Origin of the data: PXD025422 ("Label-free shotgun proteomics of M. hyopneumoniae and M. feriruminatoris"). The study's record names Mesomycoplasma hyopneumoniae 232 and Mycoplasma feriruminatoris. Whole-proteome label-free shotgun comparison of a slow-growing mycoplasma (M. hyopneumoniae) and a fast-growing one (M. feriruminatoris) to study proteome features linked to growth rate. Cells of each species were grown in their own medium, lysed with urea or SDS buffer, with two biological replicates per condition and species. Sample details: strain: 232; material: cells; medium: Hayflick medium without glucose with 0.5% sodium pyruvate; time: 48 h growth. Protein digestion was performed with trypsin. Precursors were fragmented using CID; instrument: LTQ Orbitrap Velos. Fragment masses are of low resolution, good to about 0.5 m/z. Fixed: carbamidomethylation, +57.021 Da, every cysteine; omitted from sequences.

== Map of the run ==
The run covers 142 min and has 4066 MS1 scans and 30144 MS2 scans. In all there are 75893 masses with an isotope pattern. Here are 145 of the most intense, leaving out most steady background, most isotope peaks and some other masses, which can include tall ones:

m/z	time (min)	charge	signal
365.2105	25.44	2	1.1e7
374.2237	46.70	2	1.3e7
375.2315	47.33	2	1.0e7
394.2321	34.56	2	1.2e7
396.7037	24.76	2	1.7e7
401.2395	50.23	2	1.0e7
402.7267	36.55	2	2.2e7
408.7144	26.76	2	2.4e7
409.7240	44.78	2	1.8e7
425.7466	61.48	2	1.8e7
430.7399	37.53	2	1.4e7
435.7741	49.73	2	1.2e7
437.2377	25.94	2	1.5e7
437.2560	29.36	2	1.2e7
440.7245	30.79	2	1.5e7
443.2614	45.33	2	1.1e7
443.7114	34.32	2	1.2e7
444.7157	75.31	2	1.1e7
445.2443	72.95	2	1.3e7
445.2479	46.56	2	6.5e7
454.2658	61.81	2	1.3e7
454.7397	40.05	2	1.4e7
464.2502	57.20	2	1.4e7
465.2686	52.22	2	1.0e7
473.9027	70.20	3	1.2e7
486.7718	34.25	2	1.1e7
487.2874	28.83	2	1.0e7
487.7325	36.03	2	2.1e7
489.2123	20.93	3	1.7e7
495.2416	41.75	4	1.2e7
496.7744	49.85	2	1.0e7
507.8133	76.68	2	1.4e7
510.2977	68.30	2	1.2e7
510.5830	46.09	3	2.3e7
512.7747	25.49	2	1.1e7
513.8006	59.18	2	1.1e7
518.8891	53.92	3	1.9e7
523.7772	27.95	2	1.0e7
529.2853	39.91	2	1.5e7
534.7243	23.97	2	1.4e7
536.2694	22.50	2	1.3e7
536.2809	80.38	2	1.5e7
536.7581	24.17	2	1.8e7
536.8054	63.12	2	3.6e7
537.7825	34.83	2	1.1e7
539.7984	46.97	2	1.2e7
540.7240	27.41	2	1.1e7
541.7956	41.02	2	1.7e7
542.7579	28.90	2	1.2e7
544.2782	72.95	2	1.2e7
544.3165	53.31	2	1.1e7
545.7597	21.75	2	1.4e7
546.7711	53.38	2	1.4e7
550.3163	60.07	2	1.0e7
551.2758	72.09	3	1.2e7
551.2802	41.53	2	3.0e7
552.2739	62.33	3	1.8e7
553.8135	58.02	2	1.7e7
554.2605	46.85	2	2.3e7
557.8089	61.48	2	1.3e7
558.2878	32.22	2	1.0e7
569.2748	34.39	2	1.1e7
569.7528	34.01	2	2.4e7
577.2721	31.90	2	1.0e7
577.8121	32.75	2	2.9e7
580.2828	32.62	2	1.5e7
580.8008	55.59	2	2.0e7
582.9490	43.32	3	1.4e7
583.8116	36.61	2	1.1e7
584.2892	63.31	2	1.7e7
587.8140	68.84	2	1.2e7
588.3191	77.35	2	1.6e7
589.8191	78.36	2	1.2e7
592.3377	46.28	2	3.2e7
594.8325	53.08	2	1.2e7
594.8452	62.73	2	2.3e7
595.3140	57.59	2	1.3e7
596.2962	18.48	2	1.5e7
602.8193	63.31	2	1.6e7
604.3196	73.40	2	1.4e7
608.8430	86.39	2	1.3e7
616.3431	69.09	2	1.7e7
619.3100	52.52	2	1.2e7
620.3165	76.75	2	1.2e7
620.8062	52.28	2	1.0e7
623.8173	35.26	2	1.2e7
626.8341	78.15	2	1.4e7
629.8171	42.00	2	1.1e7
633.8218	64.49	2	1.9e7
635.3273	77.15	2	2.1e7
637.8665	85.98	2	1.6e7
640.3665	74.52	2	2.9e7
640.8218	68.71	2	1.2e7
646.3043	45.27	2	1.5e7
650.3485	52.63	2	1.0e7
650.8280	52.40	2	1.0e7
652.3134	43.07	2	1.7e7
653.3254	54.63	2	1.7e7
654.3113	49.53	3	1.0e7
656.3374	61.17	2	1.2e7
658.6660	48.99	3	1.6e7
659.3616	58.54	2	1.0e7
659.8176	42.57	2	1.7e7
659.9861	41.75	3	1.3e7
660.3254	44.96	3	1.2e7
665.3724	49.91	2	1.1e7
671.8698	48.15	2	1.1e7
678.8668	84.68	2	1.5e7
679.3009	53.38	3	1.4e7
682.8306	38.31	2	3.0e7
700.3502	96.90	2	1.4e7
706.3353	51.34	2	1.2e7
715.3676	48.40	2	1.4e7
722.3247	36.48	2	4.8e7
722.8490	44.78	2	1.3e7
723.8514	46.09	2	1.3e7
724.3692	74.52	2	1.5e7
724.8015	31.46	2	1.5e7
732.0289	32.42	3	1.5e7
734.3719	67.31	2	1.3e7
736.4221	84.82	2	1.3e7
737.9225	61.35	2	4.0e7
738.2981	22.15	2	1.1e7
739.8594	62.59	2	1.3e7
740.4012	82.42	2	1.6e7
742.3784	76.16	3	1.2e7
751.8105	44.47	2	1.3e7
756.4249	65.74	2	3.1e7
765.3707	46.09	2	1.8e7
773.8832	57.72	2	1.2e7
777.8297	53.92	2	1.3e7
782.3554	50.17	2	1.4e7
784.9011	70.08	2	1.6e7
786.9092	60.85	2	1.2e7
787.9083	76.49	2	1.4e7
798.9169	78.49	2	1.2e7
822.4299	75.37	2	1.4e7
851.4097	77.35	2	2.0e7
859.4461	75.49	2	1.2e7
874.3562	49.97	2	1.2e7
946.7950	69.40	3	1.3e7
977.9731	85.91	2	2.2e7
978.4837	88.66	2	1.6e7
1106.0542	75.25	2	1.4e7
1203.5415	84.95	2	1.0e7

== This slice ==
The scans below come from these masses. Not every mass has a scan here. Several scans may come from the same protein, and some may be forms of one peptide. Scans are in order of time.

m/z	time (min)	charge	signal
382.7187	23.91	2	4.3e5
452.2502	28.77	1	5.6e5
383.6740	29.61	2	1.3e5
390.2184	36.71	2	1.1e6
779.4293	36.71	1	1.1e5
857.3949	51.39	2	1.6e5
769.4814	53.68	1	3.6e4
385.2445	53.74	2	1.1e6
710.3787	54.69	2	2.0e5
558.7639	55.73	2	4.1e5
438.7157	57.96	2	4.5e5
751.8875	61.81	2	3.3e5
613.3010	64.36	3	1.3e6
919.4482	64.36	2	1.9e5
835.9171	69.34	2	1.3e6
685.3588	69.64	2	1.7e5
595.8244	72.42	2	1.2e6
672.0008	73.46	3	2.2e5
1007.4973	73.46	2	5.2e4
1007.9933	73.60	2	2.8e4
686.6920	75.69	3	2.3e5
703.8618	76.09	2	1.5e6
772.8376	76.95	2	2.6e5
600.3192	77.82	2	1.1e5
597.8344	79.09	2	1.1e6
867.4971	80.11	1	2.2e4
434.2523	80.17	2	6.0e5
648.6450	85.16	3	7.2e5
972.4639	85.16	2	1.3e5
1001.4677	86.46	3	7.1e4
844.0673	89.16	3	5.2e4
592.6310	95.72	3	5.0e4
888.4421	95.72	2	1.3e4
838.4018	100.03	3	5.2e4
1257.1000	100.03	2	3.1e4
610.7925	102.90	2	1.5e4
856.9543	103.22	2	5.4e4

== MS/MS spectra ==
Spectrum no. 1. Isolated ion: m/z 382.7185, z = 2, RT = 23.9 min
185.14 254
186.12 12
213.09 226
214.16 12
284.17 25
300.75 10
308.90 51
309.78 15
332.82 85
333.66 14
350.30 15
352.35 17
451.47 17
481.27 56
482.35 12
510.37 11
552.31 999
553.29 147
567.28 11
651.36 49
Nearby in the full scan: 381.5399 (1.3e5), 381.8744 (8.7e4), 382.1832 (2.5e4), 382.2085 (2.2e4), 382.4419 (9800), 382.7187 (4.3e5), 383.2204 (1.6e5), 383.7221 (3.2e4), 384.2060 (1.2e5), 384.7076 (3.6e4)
What each peak is:
481.27 y4
552.31 y5
651.36 y6
213.09 b2
284.17 b3
185.14 a2
482.35 y4 13C
553.29 y5 13C
Possible peptides:
  IVAGYNK: almost certain

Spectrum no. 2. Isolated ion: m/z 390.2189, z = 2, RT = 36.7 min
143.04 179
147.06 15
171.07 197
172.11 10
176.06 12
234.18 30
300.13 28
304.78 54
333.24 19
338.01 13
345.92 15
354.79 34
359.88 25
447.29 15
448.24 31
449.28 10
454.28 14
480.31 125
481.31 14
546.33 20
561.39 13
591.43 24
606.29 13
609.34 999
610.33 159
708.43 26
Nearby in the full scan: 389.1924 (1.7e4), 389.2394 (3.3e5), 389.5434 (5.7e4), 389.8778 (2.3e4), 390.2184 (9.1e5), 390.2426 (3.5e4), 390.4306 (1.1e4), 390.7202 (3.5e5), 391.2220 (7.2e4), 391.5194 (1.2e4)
What each peak is:
234.18 y2
333.24 y3
480.31 y4
609.34 y5
708.43 y6
354.79 y6^2
171.07 b2
300.13 b3
447.29 b4
546.33 b5
591.43 y5-H2O
143.04 a2
481.31 y4 13C
610.33 y5 13C
Possible peptides:
  AVEFVSK: almost certain

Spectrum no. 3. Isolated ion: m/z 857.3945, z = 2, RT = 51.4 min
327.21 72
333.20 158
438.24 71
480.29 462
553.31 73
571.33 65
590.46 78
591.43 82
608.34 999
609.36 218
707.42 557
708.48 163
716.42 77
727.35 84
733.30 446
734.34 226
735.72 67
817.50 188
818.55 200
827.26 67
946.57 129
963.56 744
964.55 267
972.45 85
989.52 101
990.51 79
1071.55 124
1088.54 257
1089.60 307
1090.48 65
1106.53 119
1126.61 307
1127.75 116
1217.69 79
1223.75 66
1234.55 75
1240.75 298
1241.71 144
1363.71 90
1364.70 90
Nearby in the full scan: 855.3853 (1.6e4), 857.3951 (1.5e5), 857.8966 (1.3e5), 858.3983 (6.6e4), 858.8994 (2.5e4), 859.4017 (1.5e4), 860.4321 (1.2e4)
What each peak is:
333.20 y3
480.29 y4
608.34 y5
707.42 y6
963.56 y8
1126.61 y9
1240.75 y10
1106.53 b9
1234.55 b10
590.46 y5-H2O
817.50 y7-H2O
818.55 y7-NH3
946.57 y8-NH3
1223.75 y10-NH3
327.21 b3-H2O
571.33 b5-NH3
733.30 b6-H2O
989.52 b8-H2O
1088.54 b9-H2O
1217.69 b10-NH3
1363.71 b11-H2O
609.36 y5 13C
708.48 y6 13C
964.55 y8 13C
1127.75 y9 13C
1241.71 y10 13C
1364.70 b11-H2O 13C
Possible peptides:
  ENTENYQQVQFSAR: almost certain

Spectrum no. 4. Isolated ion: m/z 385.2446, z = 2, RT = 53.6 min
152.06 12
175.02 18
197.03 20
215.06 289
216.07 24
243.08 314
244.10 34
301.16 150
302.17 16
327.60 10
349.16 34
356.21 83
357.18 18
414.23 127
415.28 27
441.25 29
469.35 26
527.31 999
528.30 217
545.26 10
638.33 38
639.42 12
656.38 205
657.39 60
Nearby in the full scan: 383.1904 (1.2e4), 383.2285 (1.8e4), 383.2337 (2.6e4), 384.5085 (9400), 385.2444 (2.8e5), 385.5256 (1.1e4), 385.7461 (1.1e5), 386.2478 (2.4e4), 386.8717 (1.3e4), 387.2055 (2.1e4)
What each peak is:
244.10 y2
301.16 y3
414.23 y4
527.31 y5
656.38 y6
243.08 b2
356.21 b3
469.35 b4
638.33 y6-H2O
215.06 a2
441.25 a4
357.18 b3 13C
415.28 y4 13C
528.30 y5 13C
657.39 y6 13C
Possible peptides:
  LELIGPK: almost certain

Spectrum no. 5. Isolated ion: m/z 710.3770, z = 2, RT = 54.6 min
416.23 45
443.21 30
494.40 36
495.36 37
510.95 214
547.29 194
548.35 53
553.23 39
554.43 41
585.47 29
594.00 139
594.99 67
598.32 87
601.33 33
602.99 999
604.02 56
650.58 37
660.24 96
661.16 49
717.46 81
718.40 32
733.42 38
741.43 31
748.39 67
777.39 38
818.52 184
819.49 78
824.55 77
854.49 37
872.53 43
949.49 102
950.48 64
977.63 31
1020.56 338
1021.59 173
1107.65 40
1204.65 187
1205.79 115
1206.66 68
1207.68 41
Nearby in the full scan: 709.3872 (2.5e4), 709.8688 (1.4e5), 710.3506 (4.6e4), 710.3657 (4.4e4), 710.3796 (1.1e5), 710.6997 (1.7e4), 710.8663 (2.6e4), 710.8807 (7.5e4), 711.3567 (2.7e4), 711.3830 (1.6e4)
What each peak is:
598.32 y5
824.55 y7
1020.56 y9
510.95 y9^2
1107.65 y10
554.43 y10^2
1204.65 y11
602.99 y11^2
660.24 y12^2
594.00 y11-H2O^2
1021.59 y9 13C
1205.79 y11 13C
Possible peptides:
  TNPSPVIISNSYK: almost certain

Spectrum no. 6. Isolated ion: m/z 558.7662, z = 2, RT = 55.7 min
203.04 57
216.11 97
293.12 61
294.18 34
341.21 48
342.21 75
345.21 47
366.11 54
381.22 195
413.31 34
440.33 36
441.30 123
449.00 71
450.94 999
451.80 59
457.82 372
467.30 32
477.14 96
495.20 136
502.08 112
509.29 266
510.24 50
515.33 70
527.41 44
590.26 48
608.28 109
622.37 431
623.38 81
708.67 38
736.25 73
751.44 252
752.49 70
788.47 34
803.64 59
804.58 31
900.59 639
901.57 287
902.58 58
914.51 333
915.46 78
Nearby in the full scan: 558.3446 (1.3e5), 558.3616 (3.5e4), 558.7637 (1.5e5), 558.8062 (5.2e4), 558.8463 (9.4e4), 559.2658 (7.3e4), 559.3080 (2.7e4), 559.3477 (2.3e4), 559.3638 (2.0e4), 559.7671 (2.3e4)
What each peak is:
294.18 y2
381.22 y3
509.29 y4
622.37 y5
751.44 y6
914.51 y7
457.82 y7^2
515.33 y8^2
203.04 b2
366.11 b3
495.20 b4
608.28 b5
736.25 b6
477.14 b4-H2O
590.26 b5-H2O
510.24 y4 13C
623.38 y5 13C
752.49 y6 13C
915.46 y7 13C
Possible peptides:
  SDYEIQSFK: almost certain

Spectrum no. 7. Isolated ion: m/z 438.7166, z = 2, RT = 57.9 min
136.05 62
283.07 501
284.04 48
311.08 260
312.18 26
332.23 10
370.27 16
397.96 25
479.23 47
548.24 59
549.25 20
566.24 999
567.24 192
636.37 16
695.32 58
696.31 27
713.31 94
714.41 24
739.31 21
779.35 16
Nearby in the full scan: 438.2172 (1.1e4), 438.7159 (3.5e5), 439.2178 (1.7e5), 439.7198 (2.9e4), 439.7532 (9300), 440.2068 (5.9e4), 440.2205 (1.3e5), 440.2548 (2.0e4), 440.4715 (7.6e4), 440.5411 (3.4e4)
What each peak is:
332.23 y3
479.23 y4
566.24 y5
713.31 y6
311.08 b2
548.24 y5-H2O
695.32 y6-H2O
283.07 a2
567.24 y5 13C
714.41 y6 13C
Possible peptides:
  YFSFNAK: almost certain

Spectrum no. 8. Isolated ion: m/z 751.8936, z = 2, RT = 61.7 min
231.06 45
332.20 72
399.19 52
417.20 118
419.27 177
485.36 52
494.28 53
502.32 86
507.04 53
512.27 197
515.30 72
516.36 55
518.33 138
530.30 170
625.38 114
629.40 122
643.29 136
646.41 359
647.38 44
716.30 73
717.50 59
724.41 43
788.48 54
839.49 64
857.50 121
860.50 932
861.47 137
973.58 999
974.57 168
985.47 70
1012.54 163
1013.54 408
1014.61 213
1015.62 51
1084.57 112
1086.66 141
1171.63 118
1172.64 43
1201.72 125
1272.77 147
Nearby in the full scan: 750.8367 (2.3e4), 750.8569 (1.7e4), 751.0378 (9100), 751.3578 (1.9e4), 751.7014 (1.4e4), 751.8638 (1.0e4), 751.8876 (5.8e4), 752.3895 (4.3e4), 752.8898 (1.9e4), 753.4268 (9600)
What each peak is:
332.20 y3
419.27 y4
518.33 y5
646.41 y6
860.50 y8
973.58 y9
1086.66 y10
1201.72 y11
1272.77 y12
231.06 b2
417.20 b4
530.30 b5
643.29 b6
857.50 b8
985.47 b9
1084.57 b10
1171.63 b11
629.40 y6-NH3
399.19 b4-H2O
512.27 b5-H2O
625.38 b6-H2O
839.49 b8-H2O
502.32 a5
647.38 y6 13C
861.47 y8 13C
974.57 y9 13C
1172.64 b11 13C
Possible peptides:
  TEADIIDVQVSNAK: highly likely

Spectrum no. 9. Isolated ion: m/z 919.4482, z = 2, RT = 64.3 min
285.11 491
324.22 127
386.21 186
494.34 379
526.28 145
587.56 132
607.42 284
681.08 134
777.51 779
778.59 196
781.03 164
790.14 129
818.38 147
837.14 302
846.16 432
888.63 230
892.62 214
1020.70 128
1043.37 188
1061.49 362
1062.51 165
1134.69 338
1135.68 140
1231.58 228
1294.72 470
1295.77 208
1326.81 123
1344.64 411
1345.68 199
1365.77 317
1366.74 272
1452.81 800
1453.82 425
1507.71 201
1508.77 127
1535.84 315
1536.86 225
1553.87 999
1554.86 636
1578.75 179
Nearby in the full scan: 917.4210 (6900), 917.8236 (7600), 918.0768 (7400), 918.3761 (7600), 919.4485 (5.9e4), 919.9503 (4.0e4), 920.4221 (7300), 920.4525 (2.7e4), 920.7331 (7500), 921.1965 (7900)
What each peak is:
494.34 y4
607.42 y5
777.51 y7
892.62 y8
1020.70 y9
1134.69 y10
1294.72 y11
1365.77 y12
1452.81 y13
1553.87 y14
846.16 y15^2
285.11 b2
386.21 b3
818.38 b7
1061.49 b9
1231.58 b11
1344.64 b12
1507.71 b13
1578.75 b14
790.14 b14^2
837.14 y15-H2O^2
526.28 b5-H2O
1043.37 b9-H2O
781.03 b14-H2O^2
778.59 y7 13C
1062.51 b9 13C
1135.68 y10 13C
1295.77 y11 13C
1345.68 b12 13C
1366.74 y12 13C
1453.82 y13 13C
1508.77 b13 13C
1554.86 y14 13C
Possible peptides:
  FHTSACNQDGLIYAIK: almost certain

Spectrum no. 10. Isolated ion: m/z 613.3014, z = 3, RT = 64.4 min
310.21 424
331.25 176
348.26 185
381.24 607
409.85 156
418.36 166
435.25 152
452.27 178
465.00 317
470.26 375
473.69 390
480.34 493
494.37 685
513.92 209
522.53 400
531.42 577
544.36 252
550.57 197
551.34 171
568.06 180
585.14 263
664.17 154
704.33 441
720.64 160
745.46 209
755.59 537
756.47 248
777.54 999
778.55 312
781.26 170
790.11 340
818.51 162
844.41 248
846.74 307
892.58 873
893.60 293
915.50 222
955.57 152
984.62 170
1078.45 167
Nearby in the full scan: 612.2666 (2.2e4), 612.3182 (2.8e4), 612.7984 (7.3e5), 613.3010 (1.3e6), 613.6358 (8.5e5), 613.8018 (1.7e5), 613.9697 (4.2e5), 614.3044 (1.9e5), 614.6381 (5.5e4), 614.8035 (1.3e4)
Same neutral mass as scan 9, in a different charge state and at about the same time. The peaks in common include that scan's b7, b14^2, y4, y7 and y8.
What each peak is:
331.25 y3
494.37 y4
720.64 y6
777.54 y7
892.58 y8
568.06 y10^2
544.36 b5
704.33 b6
818.51 b7
409.85 b7^2
473.69 b8^2
531.42 b9^2
790.11 b14^2
846.74 b15^2
465.00 b8-H2O^2
745.46 b13-H2O^2
778.55 y7 13C
893.60 y8 13C
Possible peptides:
  FHTSACNQDGLIYAIK: almost certain

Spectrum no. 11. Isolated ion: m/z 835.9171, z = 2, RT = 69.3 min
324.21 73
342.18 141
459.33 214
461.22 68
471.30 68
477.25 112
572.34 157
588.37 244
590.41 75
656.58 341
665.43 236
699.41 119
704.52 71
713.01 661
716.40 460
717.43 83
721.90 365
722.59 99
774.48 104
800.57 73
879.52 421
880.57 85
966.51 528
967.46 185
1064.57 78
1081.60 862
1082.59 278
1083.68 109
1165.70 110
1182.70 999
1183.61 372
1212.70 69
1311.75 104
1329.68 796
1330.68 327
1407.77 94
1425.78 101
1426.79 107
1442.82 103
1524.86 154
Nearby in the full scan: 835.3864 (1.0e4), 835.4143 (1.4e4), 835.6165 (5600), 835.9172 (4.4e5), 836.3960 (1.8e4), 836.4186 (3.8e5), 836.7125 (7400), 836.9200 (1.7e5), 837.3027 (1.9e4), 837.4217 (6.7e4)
What each peak is:
459.33 y4
588.37 y5
716.40 y6
879.52 y7
966.51 y8
1081.60 y9
1182.70 y10
1329.68 y11
665.43 y11^2
1442.82 y12
721.90 y12^2
342.18 b3
590.41 b5
1212.70 b10
1524.86 b13
699.41 y6-NH3
1064.57 y9-NH3
1311.75 y11-H2O
656.58 y11-H2O^2
713.01 y12-H2O^2
324.21 b3-H2O
471.30 b4-H2O
572.34 b5-H2O
774.48 b7-H2O
1407.77 b12-H2O
461.22 a4
1425.78 b12 or y12-NH3
717.43 y6 13C
880.57 y7 13C
967.46 y8 13C
1082.59 y9 13C
1183.61 y10 13C
1330.68 y11 13C
Possible peptides:
  EVIFTDSYQENVVK: almost certain

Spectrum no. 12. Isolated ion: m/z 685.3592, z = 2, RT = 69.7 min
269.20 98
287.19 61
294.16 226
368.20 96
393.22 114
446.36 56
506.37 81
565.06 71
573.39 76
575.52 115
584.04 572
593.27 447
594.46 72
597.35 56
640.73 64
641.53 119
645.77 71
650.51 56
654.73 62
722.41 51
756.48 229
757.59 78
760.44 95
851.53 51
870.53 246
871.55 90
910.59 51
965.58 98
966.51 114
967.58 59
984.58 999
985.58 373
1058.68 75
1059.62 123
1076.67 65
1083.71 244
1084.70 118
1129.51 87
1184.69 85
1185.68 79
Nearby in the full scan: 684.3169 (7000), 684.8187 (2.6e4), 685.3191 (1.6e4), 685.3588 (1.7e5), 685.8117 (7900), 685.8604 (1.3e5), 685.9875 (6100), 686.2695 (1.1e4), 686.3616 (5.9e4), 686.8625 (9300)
What each peak is:
294.16 y2
393.22 y3
506.37 y4
593.27 y5
756.48 y6
870.53 y7
984.58 y8
1083.71 y9
1184.69 y10
287.19 b3
1076.67 b10
966.51 y8-H2O
584.04 y10-H2O^2
269.20 b3-H2O
368.20 b4-H2O
597.35 b6-NH3
760.44 b7-NH3
1058.68 b10-H2O
1059.62 b10-NH3
594.46 y5 13C
757.59 y6 13C
871.55 y7 13C
985.58 y8 13C
1084.70 y9 13C
1185.68 y10 13C
Possible peptides:
  ANTVNNYSLVFK: almost certain

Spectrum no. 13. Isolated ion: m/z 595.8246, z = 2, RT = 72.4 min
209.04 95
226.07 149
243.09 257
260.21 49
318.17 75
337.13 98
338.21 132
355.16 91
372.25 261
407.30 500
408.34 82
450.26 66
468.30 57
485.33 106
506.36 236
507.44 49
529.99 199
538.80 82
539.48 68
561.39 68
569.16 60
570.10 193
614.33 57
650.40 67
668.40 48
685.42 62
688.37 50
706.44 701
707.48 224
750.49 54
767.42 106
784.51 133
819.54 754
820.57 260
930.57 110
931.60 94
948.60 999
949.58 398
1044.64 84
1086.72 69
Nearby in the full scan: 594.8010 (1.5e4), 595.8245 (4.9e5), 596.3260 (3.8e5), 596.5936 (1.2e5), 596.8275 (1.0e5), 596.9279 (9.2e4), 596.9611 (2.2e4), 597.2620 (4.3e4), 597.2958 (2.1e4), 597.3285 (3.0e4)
What each peak is:
260.21 y2
407.30 y3
506.36 y4
706.44 y6
819.54 y7
948.60 y8
538.80 y9^2
243.09 b2
372.25 b3
485.33 b4
614.33 b5
685.42 b6
784.51 b7
1044.64 b9
688.37 y6-H2O
930.57 y8-H2O
529.99 y9-H2O^2
226.07 b2-NH3
355.16 b3-NH3
468.30 b4-NH3
668.40 b6-NH3
767.42 b7-NH3
408.34 y3 13C
507.44 y4 13C
707.48 y6 13C
820.57 y7 13C
949.58 y8 13C
Possible peptides:
  NQELEAVFIK: almost certain

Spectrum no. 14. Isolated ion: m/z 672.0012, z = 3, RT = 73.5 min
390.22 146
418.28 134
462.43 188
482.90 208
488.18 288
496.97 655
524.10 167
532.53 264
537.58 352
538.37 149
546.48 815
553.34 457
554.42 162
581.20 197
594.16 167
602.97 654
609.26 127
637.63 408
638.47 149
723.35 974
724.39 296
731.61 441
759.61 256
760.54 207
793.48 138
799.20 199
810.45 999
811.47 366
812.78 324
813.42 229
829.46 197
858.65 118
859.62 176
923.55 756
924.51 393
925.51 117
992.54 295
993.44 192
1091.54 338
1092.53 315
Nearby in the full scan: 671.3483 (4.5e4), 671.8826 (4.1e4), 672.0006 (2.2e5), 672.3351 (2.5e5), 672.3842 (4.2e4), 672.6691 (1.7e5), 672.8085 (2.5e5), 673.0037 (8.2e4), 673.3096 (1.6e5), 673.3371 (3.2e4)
What each peak is:
390.22 y3
553.34 y4
723.35 y6
810.45 y7
923.55 y8
462.43 y8^2
829.46 b7
992.54 b8
496.97 b8^2
1091.54 b9
546.48 b9^2
602.97 b10^2
731.61 b13^2
812.78 b14^2
793.48 y7-NH3
554.42 y4 13C
724.39 y6 13C
811.47 y7 13C
924.51 y8 13C
993.44 b8 13C
Possible peptides:
  NLDRDTNYVISGLYDQK: highly likely

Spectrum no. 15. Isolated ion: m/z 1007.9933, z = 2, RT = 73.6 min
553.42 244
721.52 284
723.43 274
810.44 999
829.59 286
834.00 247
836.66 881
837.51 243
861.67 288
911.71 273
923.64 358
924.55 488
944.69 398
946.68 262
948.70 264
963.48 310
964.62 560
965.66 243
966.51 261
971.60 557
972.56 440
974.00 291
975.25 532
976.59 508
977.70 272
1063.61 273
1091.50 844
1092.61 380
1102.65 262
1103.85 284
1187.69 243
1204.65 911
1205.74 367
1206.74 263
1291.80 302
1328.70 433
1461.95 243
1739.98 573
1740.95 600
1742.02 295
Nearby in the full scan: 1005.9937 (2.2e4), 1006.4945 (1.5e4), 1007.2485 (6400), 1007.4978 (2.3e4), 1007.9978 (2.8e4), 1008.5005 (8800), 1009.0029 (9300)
What each peak is:
553.42 y4
723.43 y6
810.44 y7
923.64 y8
836.66 y14^2
829.59 b7
1091.50 b9
1204.65 b10
1291.80 b11
1461.95 b13
1739.98 b15
1187.69 b10-NH3
1063.61 a9
1092.61 b9 13C
1205.74 b10 13C
1740.95 b15 13C
Possible peptides:
  NLDRDTNYVISGLYDQK at M+1: highly likely

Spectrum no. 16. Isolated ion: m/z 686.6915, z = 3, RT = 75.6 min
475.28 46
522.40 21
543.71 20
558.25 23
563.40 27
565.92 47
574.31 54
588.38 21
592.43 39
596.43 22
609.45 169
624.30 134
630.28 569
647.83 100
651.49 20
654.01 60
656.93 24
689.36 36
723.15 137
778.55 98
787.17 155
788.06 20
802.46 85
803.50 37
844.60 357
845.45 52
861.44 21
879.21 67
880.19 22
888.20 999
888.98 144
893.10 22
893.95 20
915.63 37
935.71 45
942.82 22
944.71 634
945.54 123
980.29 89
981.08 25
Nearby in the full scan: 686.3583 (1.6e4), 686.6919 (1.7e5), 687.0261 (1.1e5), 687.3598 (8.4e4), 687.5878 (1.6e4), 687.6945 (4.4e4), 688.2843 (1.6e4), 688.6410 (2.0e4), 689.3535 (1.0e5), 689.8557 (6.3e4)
What each peak is:
475.28 y3
574.31 y4
689.36 y5
802.46 y6
915.63 y7
522.40 y8^2
565.92 y9^2
609.45 y10^2
723.15 y12^2
787.17 y13^2
844.60 y14^2
888.20 y15^2
944.71 y16^2
630.28 y16^3
980.29 y17^2
596.43 b6-H2O
803.50 y6 13C
Possible peptides:
  VALSDQNLSSQLIDVHYR: almost certain

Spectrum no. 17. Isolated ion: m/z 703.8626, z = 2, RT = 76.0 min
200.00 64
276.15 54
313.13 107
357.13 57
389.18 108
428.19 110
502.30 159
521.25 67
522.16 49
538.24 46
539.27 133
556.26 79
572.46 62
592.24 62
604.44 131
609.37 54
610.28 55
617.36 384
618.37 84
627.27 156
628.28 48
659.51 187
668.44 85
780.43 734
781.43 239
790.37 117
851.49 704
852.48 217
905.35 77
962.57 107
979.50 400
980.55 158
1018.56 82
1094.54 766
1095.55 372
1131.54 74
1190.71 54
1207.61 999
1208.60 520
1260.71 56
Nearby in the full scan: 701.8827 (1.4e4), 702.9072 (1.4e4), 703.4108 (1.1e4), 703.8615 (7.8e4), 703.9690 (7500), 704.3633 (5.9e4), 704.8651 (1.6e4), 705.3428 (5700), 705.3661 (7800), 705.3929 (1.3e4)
What each peak is:
276.15 y2
389.18 y3
502.30 y4
617.36 y5
780.43 y6
851.49 y7
979.50 y8
1094.54 y9
1207.61 y10
604.44 y10^2
668.44 y11^2
200.00 b2
313.13 b3
428.19 b4
556.26 b5
627.27 b6
790.37 b7
905.35 b8
1018.56 b9
1131.54 b10
1260.71 b11
962.57 y8-NH3
1190.71 y10-NH3
659.51 y11-H2O^2
538.24 b5-H2O
539.27 b5-NH3
609.37 b6-H2O
610.28 b6-NH3
618.37 y5 13C
628.28 b6 13C
781.43 y6 13C
852.48 y7 13C
980.55 y8 13C
1095.55 y9 13C
1208.60 y10 13C
Possible peptides:
  AQLDQAYDLLEK: almost certain

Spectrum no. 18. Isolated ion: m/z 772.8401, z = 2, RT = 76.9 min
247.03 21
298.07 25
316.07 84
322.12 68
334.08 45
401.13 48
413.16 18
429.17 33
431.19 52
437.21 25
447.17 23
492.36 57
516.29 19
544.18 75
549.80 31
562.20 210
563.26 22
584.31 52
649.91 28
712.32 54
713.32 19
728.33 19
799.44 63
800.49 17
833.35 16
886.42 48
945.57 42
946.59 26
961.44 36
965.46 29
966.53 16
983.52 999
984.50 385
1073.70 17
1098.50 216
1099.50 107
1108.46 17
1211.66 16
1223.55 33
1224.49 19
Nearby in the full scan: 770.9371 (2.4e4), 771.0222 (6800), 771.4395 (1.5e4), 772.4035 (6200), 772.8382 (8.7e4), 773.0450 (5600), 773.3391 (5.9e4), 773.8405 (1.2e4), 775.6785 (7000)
What each peak is:
322.12 y2
437.21 y3
584.31 y4
712.32 y5
799.44 y6
886.42 y7
983.52 y8
492.36 y8^2
1098.50 y9
549.80 y9^2
649.91 y11^2
247.03 b2
334.08 b3
447.17 b4
562.20 b5
833.35 b8
961.44 b9
1108.46 b10
1223.55 b11
965.46 y8-H2O
316.07 b3-H2O
429.17 b4-H2O
544.18 b5-H2O
728.33 b7-H2O
563.26 b5 13C
713.32 y5 13C
800.49 y6 13C
984.50 y8 13C
1099.50 y9 13C
1224.49 b11 13C
Possible peptides:
  MDSLDPSSQFDFR: almost certain

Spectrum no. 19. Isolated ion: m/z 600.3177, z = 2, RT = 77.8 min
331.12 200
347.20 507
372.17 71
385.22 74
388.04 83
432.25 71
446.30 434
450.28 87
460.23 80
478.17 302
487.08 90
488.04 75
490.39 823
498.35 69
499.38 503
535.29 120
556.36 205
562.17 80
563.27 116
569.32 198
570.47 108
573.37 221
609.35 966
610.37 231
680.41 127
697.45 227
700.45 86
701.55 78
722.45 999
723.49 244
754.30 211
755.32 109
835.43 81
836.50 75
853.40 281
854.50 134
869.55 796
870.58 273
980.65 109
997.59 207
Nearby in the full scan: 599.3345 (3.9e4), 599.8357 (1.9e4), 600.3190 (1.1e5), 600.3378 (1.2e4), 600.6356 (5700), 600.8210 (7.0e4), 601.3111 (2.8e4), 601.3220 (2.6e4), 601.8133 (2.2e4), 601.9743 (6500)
What each peak is:
347.20 y3
446.30 y4
609.35 y5
722.45 y6
869.55 y7
997.59 y8
499.38 y8^2
331.12 b3
478.17 b4
754.30 b6
853.40 b7
490.39 y8-H2O^2
460.23 b4-H2O
835.43 b7-H2O
450.28 a4
563.27 a5
610.37 y5 13C
723.49 y6 13C
755.32 b6 13C
854.50 b7 13C
870.58 y7 13C
Possible peptides:
  SDQFLYVSLK: almost certain

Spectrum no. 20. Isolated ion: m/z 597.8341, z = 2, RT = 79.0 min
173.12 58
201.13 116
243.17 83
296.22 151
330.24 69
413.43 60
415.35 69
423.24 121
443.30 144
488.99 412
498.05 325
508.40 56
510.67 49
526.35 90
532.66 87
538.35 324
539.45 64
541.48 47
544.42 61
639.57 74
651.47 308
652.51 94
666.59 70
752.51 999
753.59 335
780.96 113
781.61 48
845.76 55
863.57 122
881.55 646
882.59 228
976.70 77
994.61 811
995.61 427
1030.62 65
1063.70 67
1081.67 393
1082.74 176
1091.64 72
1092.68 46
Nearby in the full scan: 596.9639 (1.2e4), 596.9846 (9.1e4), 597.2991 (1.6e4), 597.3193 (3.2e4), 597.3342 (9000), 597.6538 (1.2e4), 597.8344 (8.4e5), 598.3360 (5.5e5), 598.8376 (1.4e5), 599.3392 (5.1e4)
What each peak is:
423.24 y3
538.35 y4
651.47 y5
752.51 y6
881.55 y7
994.61 y8
498.05 y8^2
1081.67 y9
541.48 y9^2
201.13 b2
443.30 b4
544.42 b5
243.17 y2-NH3
863.57 y7-H2O
976.70 y8-H2O
488.99 y8-H2O^2
1063.70 y9-H2O
296.22 b3-H2O
526.35 b5-H2O
639.57 b6-H2O
1030.62 b9-H2O
173.12 a2
415.35 a4
539.45 y4 13C
652.51 y5 13C
753.59 y6 13C
882.59 y7 13C
995.61 y8 13C
1082.74 y9 13C
Possible peptides:
  ISLETIDYIK: about even
  ISLETIDYLK: about even
The sequence fits with Ile and with Leu.

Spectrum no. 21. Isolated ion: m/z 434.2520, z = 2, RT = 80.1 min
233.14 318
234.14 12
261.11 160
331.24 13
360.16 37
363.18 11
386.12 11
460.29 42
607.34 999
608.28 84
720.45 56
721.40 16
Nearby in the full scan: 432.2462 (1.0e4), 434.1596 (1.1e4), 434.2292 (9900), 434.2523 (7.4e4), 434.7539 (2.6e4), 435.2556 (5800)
What each peak is:
331.24 y3
460.29 y4
607.34 y5
720.45 y6
261.11 b2
721.40 b6
233.14 a2
608.28 y5 13C
Possible peptides:
  FLFEIAK: almost certain

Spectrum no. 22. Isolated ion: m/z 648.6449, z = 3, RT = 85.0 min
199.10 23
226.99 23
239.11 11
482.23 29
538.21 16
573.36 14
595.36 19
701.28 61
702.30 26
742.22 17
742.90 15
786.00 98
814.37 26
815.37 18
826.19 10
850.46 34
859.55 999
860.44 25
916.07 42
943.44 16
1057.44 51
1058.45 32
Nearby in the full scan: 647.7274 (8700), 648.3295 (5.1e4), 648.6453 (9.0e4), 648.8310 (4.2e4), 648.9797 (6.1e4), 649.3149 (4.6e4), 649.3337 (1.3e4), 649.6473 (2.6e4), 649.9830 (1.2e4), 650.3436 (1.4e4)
What each peak is:
786.00 y13^2
859.55 y14^2
916.07 y15^2
226.99 b2
482.23 b9^2
850.46 y14-H2O^2
1057.44 b10-H2O
199.10 a2
1058.45 b10-H2O 13C
Possible peptides:
  IIFSDIDGTLYCHDFK: highly likely

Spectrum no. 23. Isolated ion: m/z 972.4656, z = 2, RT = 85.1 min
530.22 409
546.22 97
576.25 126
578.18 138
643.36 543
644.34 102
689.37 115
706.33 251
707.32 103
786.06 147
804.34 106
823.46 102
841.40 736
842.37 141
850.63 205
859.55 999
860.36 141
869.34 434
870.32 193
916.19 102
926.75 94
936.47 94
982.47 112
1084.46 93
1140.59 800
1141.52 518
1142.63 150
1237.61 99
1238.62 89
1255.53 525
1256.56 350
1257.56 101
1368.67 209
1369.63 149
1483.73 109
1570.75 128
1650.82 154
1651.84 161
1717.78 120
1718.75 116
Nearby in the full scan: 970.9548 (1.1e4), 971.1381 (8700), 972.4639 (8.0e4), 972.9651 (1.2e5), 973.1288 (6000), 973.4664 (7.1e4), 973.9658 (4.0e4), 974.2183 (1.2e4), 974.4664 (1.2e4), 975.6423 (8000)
The same neutral mass as scan 22, at another charge and at about the same time. Shared peaks include that scan's y13^2, y14^2 and y15^2.
What each peak is:
546.22 y4
706.33 y5
869.34 y6
982.47 y7
1140.59 y9
1255.53 y10
1368.67 y11
1483.73 y12
1570.75 y13
786.06 y13^2
1717.78 y14
859.55 y14^2
916.19 y15^2
576.25 b5
689.37 b6
804.34 b7
1650.82 b14
1237.61 y10-H2O
850.63 y14-H2O^2
707.32 y5 13C
870.32 y6 13C
1141.52 y9 13C
1256.56 y10 13C
1369.63 y11 13C
1651.84 b14 13C
1718.75 y14 13C
Possible peptides:
  IIFSDIDGTLYCHDFK: almost certain

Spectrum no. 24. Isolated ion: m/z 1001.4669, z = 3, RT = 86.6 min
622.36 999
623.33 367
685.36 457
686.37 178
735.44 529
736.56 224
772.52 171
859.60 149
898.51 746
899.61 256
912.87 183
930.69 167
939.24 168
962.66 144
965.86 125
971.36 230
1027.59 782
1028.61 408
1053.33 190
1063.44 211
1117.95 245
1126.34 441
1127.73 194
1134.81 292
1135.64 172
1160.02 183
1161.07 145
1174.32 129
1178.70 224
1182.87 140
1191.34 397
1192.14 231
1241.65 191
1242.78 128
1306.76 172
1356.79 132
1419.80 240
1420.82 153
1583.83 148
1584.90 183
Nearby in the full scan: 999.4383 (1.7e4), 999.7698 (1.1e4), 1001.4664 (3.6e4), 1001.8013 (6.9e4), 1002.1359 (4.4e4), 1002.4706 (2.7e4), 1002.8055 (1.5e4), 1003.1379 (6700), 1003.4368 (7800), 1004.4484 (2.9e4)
What each peak is:
622.36 y5
735.44 y6
898.51 y7
1027.59 y8
1241.65 y10
1583.83 y13
912.87 y15^2
1160.02 y20^2
685.36 b6
772.52 b7
1063.44 b10
1419.80 b13
939.24 b17^2
1053.33 b19^2
1134.81 b20^2
1191.34 b21^2
623.33 y5 13C
686.37 b6 13C
736.56 y6 13C
899.61 y7 13C
1028.61 y8 13C
1242.78 y10 13C
1420.82 b13 13C
Possible peptides:
  RENEGVSSGFDQINNNDVEYIGNYIR: almost certain

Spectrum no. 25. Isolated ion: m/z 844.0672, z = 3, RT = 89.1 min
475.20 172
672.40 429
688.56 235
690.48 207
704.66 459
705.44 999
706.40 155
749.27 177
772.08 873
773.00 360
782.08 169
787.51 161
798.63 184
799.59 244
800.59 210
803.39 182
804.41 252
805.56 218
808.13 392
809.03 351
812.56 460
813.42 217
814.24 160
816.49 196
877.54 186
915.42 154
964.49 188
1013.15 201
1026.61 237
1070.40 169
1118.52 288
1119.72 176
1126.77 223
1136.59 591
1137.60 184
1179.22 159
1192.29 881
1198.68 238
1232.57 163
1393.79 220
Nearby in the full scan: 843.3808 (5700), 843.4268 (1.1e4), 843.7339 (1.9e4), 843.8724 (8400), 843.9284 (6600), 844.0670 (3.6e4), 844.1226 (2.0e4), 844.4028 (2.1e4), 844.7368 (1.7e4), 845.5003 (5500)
What each peak is:
877.54 y8
964.49 y9
1136.59 y11
749.27 y14^2
704.66 b6
1393.79 b12
1026.61 b19^2
1070.40 b20^2
1192.29 b22^2
803.39 y7-NH3
915.42 b8-H2O
688.56 b12-H2O^2 or y6-H2O
1137.60 y11 13C
Possible peptides:
  IFQSDLDNVM[+15.9949]TIGDSGNDLSMLK at M+1: highly likely

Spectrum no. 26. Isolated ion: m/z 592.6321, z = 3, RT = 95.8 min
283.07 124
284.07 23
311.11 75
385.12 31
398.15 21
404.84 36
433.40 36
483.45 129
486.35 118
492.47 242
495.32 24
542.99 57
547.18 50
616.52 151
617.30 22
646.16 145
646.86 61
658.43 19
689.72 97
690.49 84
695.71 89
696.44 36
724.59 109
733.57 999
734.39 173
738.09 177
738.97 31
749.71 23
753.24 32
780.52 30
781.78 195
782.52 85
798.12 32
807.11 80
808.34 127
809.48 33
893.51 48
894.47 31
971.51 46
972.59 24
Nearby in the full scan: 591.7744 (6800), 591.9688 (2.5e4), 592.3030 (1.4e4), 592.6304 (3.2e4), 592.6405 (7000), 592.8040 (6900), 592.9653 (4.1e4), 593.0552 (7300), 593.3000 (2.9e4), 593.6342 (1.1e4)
What each peak is:
808.34 y7
404.84 y7^2
971.51 y8
486.35 y8^2
542.99 y9^2
616.52 y10^2
689.72 y11^2
733.57 y12^2
311.11 b2
398.15 b3
724.59 y12-H2O^2
283.07 a2
809.48 y7 13C
972.59 y8 13C
Possible peptides:
  YFSFFIYPHLQGEK: almost certain

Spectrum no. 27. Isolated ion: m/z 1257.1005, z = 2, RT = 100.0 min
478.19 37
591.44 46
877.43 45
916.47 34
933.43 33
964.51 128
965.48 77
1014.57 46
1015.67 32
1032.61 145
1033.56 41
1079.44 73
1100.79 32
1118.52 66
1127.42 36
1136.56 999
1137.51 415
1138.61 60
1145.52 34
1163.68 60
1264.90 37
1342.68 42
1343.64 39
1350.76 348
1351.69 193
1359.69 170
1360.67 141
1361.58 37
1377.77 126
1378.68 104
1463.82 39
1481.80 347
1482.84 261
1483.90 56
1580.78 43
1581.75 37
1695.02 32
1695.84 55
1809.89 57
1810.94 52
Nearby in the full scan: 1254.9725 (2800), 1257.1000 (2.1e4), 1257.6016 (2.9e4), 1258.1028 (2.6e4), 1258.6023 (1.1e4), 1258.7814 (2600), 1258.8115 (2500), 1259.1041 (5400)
What each peak is:
877.43 y8
964.51 y9
1079.44 y10
1136.56 y11
1350.76 y13
1481.80 y14
1580.78 y15
1695.02 y16
1809.89 y17
933.43 b8
1032.61 b9
1163.68 b10
1377.77 b12
1463.82 y14-H2O
916.47 b8-NH3
1014.57 b9-H2O
1145.52 b10-H2O
1359.69 b12-H2O
965.48 y9 13C
1033.56 b9 13C
1137.51 y11 13C
1351.69 y13 13C
1360.67 b12-H2O 13C
1378.68 b12 13C
1482.84 y14 13C
1581.75 y15 13C
1810.94 y17 13C
Possible peptides:
  IFQSDLDNVMTIGDSGNDLSMLK: almost certain

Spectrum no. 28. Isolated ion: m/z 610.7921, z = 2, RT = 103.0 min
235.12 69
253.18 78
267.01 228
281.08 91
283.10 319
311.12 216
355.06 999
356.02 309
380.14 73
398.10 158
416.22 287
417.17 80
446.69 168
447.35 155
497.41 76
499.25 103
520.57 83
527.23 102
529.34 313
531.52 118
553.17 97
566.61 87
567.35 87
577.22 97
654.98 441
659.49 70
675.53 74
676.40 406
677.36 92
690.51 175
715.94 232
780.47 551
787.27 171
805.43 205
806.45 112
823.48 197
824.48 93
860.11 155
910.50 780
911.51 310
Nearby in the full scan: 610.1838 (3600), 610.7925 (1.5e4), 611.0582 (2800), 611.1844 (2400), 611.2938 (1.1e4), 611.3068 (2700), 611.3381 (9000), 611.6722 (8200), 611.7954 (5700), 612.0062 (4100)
Against scan 26, this peptide measures about 555.30 Da lighter. Recurring here: scan 26's b2. Shifted by that mass: that scan's y7 to 253.18 (y2 here), y8 to 416.22 (y3 here).
What each peak is:
253.18 y2
416.22 y3
529.34 y4
676.40 y5
823.48 y6
910.50 y7
311.12 b2
805.43 b6
235.12 y2-H2O
380.14 b3-H2O
527.23 b4-H2O
283.10 a2
417.17 y3 13C
677.36 y5 13C
806.45 b6 13C
824.48 y6 13C
911.51 y7 13C
Possible peptides:
  YFSFFIYPH: almost certain

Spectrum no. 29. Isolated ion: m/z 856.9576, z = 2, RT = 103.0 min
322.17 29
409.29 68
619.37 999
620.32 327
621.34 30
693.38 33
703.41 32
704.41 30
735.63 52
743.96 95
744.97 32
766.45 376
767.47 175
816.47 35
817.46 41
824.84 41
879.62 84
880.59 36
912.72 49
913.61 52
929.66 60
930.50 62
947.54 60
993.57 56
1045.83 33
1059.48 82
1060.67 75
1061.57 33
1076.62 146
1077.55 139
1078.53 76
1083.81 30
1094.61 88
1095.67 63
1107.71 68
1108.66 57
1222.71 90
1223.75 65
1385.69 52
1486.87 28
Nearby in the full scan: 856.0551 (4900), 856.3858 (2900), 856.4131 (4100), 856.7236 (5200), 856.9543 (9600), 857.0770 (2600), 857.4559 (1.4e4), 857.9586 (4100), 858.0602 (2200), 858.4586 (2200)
What each peak is:
322.17 y2
409.29 y3
619.37 y5
766.45 y6
879.62 y7
993.57 y8
1107.71 y9
1222.71 y10
1385.69 y11
693.38 y11^2
1486.87 y12
743.96 y12^2
947.54 b8
1094.61 b9
703.41 b6-NH3
816.47 b7-H2O
817.46 b7-NH3
929.66 b8-H2O
930.50 b8-NH3
1076.62 b9-H2O
620.32 y5 13C
767.47 y6 13C
880.59 y7 13C
1095.67 b9 13C
1108.66 y9 13C
1223.75 y10 13C
Possible peptides:
  LLTYDNNLFPLSFR: almost certain

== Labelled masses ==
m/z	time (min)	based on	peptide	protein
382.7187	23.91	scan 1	IVAGYNK	mhp424
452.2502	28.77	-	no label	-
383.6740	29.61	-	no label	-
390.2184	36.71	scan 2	AVEFVSK	mhp483
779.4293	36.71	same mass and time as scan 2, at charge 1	AVEFVSK	mhp483
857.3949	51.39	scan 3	ENTENYQQVQFSAR	mhp424
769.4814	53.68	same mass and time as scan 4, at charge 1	LELIGPK	mhp483
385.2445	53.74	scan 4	LELIGPK	mhp483
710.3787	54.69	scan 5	TNPSPVIISNSYK	mhp424
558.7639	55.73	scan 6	SDYEIQSFK	mhp424
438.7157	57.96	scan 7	YFSFNAK	mhp483
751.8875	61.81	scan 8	TEADIIDVQVSNAK	mhp424
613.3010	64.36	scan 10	FHTSACNQDGLIYAIK	mhp483
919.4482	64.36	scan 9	FHTSACNQDGLIYAIK	mhp483
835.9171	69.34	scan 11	EVIFTDSYQENVVK	mhp483
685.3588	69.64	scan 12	ANTVNNYSLVFK	mhp424
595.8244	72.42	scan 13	NQELEAVFIK	mhp483
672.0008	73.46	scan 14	NLDRDTNYVISGLYDQK	mhp424
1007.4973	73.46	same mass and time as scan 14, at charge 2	NLDRDTNYVISGLYDQK	mhp424
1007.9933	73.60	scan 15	NLDRDTNYVISGLYDQK at M+1	mhp424
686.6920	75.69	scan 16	VALSDQNLSSQLIDVHYR	mhp424
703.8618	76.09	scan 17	AQLDQAYDLLEK	mhp483
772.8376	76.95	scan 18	MDSLDPSSQFDFR	mhp424
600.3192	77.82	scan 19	SDQFLYVSLK	mhp424
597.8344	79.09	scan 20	ISLETIDYIK (I or L uncertain)	mhp483
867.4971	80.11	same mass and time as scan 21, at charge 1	FLFEIAK	mhp483
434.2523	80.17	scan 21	FLFEIAK	mhp483
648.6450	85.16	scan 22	IIFSDIDGTLYCHDFK	mhp483
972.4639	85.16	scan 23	IIFSDIDGTLYCHDFK	mhp483
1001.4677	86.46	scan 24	RENEGVSSGFDQINNNDVEYIGNYIR	mhp424
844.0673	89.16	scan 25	IFQSDLDNVM[+15.9949]TIGDSGNDLSMLK at M+1	mhp483
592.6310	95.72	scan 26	YFSFFIYPHLQGEK	mhp483
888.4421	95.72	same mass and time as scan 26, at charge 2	YFSFFIYPHLQGEK	mhp483
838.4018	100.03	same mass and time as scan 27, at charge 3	IFQSDLDNVMTIGDSGNDLSMLK	mhp483
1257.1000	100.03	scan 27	IFQSDLDNVMTIGDSGNDLSMLK	mhp483
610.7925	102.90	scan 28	YFSFFIYPH	mhp483
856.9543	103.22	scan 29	LLTYDNNLFPLSFR	mhp424

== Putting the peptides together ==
- Scans 1, 3, 5, 6, 8, 12, 14, 15, 16, 18, 19, 24 and 29: 12 peptides of Lipoprotein (mhp424, Q600N1, Mesomycoplasma hyopneumoniae). These scans cover residues 72-85, 132-144, 146-176, 183-191, 196-222, 225-252, 279-316 and 342-348 of its 382 residues.
- Scans 2, 4, 7, 9, 10, 11, 13, 17, 20, 21, 22, 23, 25, 26, 27 and 28: 13 peptides of Cof-type HAD-IIB family hydrolase (mhp483, Q600H2, Mesomycoplasma hyopneumoniae). These scans cover residues 5-30, 92-98, 112-118, 121-177, 193-222 and 243-258 of its 267 residues.